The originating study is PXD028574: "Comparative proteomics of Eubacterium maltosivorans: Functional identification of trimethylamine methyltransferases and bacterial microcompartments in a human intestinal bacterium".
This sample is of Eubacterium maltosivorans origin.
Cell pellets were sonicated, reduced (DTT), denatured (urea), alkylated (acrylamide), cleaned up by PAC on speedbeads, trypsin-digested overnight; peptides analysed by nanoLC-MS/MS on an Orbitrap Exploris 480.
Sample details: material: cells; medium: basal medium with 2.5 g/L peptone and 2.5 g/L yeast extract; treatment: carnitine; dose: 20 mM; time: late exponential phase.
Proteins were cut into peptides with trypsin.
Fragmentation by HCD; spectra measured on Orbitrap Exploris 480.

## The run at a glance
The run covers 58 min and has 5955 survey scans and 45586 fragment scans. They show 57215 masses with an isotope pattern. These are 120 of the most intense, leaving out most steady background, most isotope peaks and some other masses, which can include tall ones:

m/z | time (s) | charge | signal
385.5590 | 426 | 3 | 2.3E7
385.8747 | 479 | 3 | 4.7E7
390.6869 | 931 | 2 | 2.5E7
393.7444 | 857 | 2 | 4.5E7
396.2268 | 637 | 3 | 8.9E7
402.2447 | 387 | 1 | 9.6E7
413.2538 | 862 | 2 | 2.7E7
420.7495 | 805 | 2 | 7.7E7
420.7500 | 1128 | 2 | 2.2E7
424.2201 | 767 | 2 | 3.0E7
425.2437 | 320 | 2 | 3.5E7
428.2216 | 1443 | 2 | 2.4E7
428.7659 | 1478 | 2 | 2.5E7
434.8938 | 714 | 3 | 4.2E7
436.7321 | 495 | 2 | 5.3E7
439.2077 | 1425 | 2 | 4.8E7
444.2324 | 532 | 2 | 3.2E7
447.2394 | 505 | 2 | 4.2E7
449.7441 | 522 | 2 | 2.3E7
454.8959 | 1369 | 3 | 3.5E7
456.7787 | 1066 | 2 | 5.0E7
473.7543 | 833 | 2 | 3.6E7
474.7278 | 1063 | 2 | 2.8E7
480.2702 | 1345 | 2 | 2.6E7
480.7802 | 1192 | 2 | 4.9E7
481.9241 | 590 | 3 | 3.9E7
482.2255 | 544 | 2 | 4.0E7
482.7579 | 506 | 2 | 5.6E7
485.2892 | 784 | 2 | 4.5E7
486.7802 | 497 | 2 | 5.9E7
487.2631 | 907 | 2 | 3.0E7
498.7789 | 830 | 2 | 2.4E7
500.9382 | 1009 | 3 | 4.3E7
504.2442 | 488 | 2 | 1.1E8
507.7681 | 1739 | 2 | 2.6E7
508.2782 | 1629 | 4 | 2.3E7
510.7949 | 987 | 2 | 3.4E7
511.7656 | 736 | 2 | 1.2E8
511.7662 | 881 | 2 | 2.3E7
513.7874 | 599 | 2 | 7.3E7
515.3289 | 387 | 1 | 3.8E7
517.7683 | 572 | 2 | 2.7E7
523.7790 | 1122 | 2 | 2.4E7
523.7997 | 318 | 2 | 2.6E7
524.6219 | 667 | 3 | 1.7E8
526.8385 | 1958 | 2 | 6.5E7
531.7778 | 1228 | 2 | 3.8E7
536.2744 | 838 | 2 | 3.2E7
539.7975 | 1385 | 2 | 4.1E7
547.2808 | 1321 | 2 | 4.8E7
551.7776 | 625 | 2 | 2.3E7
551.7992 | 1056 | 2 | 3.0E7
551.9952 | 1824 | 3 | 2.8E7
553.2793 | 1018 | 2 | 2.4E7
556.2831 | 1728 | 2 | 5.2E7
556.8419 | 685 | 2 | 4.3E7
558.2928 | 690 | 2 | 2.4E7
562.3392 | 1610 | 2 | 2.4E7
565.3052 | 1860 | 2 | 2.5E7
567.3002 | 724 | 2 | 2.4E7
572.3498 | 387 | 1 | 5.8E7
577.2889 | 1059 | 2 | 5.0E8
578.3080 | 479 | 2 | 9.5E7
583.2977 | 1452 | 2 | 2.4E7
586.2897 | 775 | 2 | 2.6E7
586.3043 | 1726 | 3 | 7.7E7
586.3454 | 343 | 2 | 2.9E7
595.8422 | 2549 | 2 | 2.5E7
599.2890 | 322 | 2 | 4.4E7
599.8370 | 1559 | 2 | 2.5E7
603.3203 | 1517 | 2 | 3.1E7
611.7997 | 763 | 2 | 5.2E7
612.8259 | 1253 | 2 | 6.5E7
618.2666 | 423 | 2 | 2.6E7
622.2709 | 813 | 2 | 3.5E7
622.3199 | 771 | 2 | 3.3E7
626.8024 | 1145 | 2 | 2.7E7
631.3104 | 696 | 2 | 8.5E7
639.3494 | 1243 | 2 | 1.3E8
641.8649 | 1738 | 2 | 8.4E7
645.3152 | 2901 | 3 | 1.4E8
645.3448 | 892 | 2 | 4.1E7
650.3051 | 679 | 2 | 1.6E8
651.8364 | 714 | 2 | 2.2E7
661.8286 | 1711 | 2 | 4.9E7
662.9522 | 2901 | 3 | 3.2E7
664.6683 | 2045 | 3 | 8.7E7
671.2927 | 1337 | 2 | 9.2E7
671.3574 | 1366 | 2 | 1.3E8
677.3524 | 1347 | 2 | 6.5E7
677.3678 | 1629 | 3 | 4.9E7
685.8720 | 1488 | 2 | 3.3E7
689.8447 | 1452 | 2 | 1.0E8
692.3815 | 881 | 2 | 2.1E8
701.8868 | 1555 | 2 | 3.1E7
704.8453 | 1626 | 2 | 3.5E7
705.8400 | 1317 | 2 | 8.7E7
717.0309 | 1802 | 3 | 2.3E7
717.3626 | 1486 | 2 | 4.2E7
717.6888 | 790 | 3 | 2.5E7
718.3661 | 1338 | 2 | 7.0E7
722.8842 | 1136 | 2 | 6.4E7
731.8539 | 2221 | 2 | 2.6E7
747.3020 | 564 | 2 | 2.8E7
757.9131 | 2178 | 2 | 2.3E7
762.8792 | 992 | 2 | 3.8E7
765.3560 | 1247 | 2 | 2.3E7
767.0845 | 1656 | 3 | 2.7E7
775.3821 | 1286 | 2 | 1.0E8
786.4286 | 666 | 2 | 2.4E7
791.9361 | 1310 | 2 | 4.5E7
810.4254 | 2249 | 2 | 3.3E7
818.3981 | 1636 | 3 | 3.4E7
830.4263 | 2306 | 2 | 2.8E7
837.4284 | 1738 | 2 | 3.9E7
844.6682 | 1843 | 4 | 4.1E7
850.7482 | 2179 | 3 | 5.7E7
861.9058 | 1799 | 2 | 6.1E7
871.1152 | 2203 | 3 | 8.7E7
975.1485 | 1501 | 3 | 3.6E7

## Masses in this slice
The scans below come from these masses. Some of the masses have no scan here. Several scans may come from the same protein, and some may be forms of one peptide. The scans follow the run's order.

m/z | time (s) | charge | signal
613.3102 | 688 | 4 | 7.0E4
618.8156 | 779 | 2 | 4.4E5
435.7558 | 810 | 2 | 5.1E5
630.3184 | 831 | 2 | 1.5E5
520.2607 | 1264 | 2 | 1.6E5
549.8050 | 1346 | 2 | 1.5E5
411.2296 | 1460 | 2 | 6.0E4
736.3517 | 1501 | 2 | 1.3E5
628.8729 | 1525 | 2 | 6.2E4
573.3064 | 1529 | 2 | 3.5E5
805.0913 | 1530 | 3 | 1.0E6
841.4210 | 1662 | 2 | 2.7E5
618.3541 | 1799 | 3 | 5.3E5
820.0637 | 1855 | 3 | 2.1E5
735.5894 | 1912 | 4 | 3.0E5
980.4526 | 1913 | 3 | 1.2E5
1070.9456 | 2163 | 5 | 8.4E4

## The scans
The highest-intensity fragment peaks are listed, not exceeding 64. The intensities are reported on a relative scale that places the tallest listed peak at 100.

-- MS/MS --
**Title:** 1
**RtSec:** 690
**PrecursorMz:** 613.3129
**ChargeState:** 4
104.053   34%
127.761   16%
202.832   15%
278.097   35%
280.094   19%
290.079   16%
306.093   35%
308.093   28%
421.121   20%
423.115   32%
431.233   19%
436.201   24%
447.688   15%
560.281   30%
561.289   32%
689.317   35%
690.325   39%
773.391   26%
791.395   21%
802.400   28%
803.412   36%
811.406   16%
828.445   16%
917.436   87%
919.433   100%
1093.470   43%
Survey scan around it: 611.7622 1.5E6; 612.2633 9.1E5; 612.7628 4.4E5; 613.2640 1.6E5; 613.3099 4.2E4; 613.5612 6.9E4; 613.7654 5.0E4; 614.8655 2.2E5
Peak assignments: -
Hits: not identified

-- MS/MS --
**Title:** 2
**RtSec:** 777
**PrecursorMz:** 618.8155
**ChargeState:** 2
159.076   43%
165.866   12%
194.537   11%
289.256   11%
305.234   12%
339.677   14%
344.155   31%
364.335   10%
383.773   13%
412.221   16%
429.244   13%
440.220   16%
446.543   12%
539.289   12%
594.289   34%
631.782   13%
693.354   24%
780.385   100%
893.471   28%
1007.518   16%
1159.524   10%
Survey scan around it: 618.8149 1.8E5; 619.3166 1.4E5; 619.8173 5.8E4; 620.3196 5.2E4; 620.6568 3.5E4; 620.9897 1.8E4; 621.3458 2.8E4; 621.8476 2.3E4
Peak assignments: 594.289 (y5) | 693.354 (y6) | 780.385 (y7) | 893.471 (y8) | 1007.518 (y9) | 159.076 (b2) | 344.155 (b4) | 440.220 (b5-NH3)
Hits:
  TGANISVSTMQK: confident, 99%

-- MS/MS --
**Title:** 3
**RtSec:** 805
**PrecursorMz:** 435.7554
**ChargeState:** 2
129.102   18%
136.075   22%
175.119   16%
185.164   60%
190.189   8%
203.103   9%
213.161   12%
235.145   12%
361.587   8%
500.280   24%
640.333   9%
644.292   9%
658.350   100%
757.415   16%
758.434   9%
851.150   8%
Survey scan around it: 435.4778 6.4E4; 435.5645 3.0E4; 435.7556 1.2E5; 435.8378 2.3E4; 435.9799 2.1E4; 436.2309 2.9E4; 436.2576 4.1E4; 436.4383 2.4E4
Peak assignments: 175.119 (y1) | 500.280 (y4) | 658.350 (y6) | 757.415 (y7) | 213.161 (b2) | 640.333 (y6-H2O) | 185.164 (a2)
Hits:
  LVGTPLDR: confident, 99%

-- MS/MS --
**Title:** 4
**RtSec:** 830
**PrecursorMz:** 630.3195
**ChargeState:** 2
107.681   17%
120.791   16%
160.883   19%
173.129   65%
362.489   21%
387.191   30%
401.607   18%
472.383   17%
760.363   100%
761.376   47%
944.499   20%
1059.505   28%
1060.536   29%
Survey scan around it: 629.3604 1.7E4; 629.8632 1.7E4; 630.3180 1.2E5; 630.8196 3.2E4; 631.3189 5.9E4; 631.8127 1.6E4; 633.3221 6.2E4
Peak assignments: 760.363 (y6) | 944.499 (y8) | 1059.505 (y9) | 387.191 (b4) | 173.129 (a2)
Hits:
  TVDAIPQQEMK: probable, 90%

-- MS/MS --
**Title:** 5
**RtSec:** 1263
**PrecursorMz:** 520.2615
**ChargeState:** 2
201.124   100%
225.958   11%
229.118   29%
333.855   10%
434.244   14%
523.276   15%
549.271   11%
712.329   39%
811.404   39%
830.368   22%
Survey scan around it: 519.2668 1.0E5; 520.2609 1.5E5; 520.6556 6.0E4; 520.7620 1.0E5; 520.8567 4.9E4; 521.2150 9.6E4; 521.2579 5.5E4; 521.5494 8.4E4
Peak assignments: 434.244 (y3) | 549.271 (y4) | 712.329 (y5) | 811.404 (y6) | 229.118 (b2) | 201.124 (a2)
Hits:
  DIVYDC(pam)LK: likely, 75%

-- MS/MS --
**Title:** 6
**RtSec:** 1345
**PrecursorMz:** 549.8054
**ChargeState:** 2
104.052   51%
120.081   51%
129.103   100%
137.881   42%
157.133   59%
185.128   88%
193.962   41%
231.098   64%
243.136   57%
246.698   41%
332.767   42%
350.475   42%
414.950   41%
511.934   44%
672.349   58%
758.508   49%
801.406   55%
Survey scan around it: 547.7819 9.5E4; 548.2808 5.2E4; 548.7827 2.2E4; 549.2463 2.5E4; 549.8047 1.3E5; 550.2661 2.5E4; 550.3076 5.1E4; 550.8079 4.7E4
Peak assignments: 231.098 (y2) | 672.349 (y6) | 801.406 (y7) | 185.128 (b2) | 157.133 (a2)
Hits:
  LALELAEKPD: probable, 90%

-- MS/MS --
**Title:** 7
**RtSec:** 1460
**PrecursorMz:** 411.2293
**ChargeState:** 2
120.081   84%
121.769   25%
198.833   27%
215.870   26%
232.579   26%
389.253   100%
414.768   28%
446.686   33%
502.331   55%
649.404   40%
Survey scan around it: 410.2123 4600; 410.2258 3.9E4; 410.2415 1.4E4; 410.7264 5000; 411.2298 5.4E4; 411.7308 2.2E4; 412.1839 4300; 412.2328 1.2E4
Peak assignments: 389.253 (y3) | 502.331 (y4) | 649.404 (y5) | 120.081 (immonium F)
Hits:
  GDFLTLR: confident, 99%

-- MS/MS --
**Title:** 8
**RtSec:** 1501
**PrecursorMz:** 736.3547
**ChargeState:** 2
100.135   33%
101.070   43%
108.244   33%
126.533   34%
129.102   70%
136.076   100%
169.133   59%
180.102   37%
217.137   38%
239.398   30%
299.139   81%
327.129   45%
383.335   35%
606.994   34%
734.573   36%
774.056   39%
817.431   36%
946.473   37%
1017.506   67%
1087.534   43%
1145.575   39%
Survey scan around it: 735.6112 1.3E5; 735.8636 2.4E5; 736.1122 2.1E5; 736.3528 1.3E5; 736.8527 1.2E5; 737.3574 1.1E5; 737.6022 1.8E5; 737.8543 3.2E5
Peak assignments: 817.431 (y7) | 946.473 (y8) | 1017.506 (y9) | 1145.575 (y10) | 327.129 (b2) | 129.102 (y1-H2O) | 299.139 (a2) | 101.070 (immonium Q) | 136.076 (immonium Y)
Hits:
  YYQAEEVEEALK: probable, 90%

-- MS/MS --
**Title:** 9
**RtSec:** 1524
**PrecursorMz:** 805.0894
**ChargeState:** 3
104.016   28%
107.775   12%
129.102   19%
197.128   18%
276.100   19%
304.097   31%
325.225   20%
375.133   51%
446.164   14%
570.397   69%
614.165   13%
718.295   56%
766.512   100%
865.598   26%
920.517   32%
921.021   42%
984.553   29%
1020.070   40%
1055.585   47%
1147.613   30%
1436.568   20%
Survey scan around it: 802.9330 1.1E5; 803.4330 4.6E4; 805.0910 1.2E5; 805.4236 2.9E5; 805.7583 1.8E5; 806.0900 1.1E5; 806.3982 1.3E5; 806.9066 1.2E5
Peak assignments: -
Hits: not identified

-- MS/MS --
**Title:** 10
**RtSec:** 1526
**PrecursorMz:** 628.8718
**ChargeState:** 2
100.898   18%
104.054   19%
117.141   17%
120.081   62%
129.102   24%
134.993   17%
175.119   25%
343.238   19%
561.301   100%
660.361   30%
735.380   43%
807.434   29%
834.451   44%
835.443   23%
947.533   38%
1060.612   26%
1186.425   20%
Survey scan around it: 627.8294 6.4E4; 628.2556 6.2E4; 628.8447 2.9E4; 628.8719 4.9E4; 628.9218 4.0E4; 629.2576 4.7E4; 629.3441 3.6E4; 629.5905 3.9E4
Peak assignments: 175.119 (y1) | 735.380 (y6) | 834.451 (y7) | 947.533 (y8) | 1060.612 (y9)
Hits:
  VPIIVYNVPSR: confident, 99%

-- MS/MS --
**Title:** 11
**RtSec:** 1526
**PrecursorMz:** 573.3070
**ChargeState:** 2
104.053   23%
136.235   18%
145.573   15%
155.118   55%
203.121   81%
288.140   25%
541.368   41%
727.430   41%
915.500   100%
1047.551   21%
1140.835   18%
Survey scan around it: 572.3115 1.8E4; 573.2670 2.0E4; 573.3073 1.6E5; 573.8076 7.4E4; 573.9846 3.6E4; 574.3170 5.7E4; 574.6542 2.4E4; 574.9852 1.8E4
Peak assignments: 541.368 (y5) | 727.430 (y7) | 915.500 (y9) | 288.140 (b3) | 203.121 (a2) | 104.053 (immonium M)
Hits:
  VMGMGEPALLK: probable, 90%

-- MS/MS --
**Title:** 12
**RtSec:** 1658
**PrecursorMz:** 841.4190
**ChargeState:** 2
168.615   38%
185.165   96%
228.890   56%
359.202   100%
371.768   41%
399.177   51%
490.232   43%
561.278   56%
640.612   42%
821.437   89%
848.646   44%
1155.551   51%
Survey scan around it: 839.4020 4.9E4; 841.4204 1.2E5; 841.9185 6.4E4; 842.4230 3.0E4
Peak assignments: 359.202 (y3) | 561.278 (y5) | 821.437 (y7) | 1155.551 (y10) | 185.165 (a2)
Hits:
  VIEGQNGYFIAMPSR: probable, 90%

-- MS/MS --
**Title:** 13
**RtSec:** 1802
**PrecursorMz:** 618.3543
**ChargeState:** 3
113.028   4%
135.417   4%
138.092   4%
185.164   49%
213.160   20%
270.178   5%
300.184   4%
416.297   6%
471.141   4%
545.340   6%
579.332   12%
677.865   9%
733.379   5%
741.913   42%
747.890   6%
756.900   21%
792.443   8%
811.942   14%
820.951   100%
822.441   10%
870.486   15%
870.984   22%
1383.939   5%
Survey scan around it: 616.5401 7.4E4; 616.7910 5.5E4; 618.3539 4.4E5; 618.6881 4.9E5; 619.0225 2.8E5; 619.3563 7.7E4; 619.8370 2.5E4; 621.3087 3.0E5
Peak assignments: 416.297 (y3) | 545.340 (y4) | 579.332 (y9 2+) | 741.913 (y12 2+) | 792.443 (y13 2+) | 820.951 (y14 2+) | 870.486 (y15 2+) | 213.160 (b2) | 270.178 (b3) | 811.942 (y14-H2O 2+) | 185.164 (a2) | 870.984 (y15 2+ isotope)
Hits:
  LVGTPLDREVIDELRK: probable, 90%

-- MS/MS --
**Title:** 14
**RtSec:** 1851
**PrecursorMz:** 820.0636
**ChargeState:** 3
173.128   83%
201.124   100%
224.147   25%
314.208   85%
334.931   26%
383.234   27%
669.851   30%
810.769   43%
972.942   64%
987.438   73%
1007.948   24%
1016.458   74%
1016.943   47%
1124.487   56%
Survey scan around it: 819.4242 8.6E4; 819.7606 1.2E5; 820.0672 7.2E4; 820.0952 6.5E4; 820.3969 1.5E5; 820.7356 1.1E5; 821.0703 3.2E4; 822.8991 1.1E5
Peak assignments: 987.438 (y9) | 972.942 (y17 2+) | 1016.458 (y18 2+) | 201.124 (b2) | 314.208 (b3) | 1007.948 (y18-NH3 2+) | 173.128 (a2)
Hits:
  TVLLSPANDFYIHPEDGADEVR: probable, 90%

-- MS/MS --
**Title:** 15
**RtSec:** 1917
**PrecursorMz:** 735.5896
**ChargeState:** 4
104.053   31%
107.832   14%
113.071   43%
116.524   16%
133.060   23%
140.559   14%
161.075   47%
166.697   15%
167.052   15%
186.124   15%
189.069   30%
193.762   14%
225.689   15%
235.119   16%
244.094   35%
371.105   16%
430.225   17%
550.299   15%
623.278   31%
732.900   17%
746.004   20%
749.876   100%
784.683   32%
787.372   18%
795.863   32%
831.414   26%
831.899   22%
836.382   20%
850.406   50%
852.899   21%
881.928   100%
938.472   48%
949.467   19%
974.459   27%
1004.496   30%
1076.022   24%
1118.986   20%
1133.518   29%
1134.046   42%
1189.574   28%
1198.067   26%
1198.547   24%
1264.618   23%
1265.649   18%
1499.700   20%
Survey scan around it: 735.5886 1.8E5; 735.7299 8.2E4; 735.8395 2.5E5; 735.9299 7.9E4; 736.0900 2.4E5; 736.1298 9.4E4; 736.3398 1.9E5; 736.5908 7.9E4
Peak assignments: 430.225 (y4) | 1264.618 (y10) | 749.876 (y12 2+) | 831.414 (y13 2+) | 881.928 (y14 2+) | 938.472 (y15 2+) | 1076.022 (y18 2+) | 1133.518 (y19 2+) | 1198.067 (y20 2+) | 189.069 (b2) | 186.124 (y2-H2O) | 161.075 (a2) | 104.053 (immonium M)
Hits:
  GMIDQEDGSMITYPHYWESRLPEGK: probable, 90%

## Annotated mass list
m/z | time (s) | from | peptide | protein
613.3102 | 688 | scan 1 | unlabelled | -
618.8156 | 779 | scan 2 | TGANISVSTMQK | dapA
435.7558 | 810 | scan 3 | LVGTPLDR | Glycerol-3-phosphate dehydrogenase (A0A4V1GLH9)
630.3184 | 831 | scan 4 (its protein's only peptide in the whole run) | TVDAIPQQEMK | MacB protein (A0A4P9C3R3) (rests on one peptide)
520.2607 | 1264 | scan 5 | DIVYDC(pam)LK (uncertain) | Aminotransferase (A0A4P9CA57), if the peptide is right
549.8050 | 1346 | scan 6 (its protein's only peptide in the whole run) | LALELAEKPD | PhoH-like protein (A0A4P9C883) (rests on one peptide)
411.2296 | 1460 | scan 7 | GDFLTLR | Carbon monoxide dehydrogenase (A0A4P9CET5)
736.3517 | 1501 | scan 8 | YYQAEEVEEALK | Glycerol-3-phosphate dehydrogenase (A0A4V1GLH9)
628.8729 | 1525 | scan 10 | VPIIVYNVPSR | dapA
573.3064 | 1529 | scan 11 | VMGMGEPALLK | Aminotransferase (A0A4P9CA57)
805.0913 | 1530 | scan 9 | unlabelled | -
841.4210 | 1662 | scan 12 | VIEGQNGYFIAMPSR | spoVG
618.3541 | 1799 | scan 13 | LVGTPLDREVIDELRK | Glycerol-3-phosphate dehydrogenase (A0A4V1GLH9)
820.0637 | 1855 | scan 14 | TVLLSPANDFYIHPEDGADEVR | Aminotransferase (A0A4P9CA57)
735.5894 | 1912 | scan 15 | GMIDQEDGSMITYPHYWESRLPEGK | Glycerol-3-phosphate dehydrogenase (A0A4V1GLH9)
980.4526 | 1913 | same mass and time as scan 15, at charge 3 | GMIDQEDGSMITYPHYWESRLPEGK | Glycerol-3-phosphate dehydrogenase (A0A4V1GLH9)
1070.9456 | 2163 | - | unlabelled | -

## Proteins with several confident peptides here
- Scans 2 and 10: 2 peptides of 4-hydroxy-tetrahydrodipicolinate synthase (dapA, A0A4P9CCX2). These scans cover residues 130-152 of its 293 residues.
- Scans 3, 8, 13 and 15: 4 peptides of Glycerol-3-phosphate dehydrogenase (CPZ25_000510, A0A4V1GLH9). These scans cover residues 29-44, 61-72 and 109-133 of its 346 residues.
- Scans 11 and 14: 2 peptides of Aminotransferase (CPZ25_014140, A0A4P9CA57). These scans cover residues 7-17 and 348-369 of its 402 residues. Scan 5 may belong here too.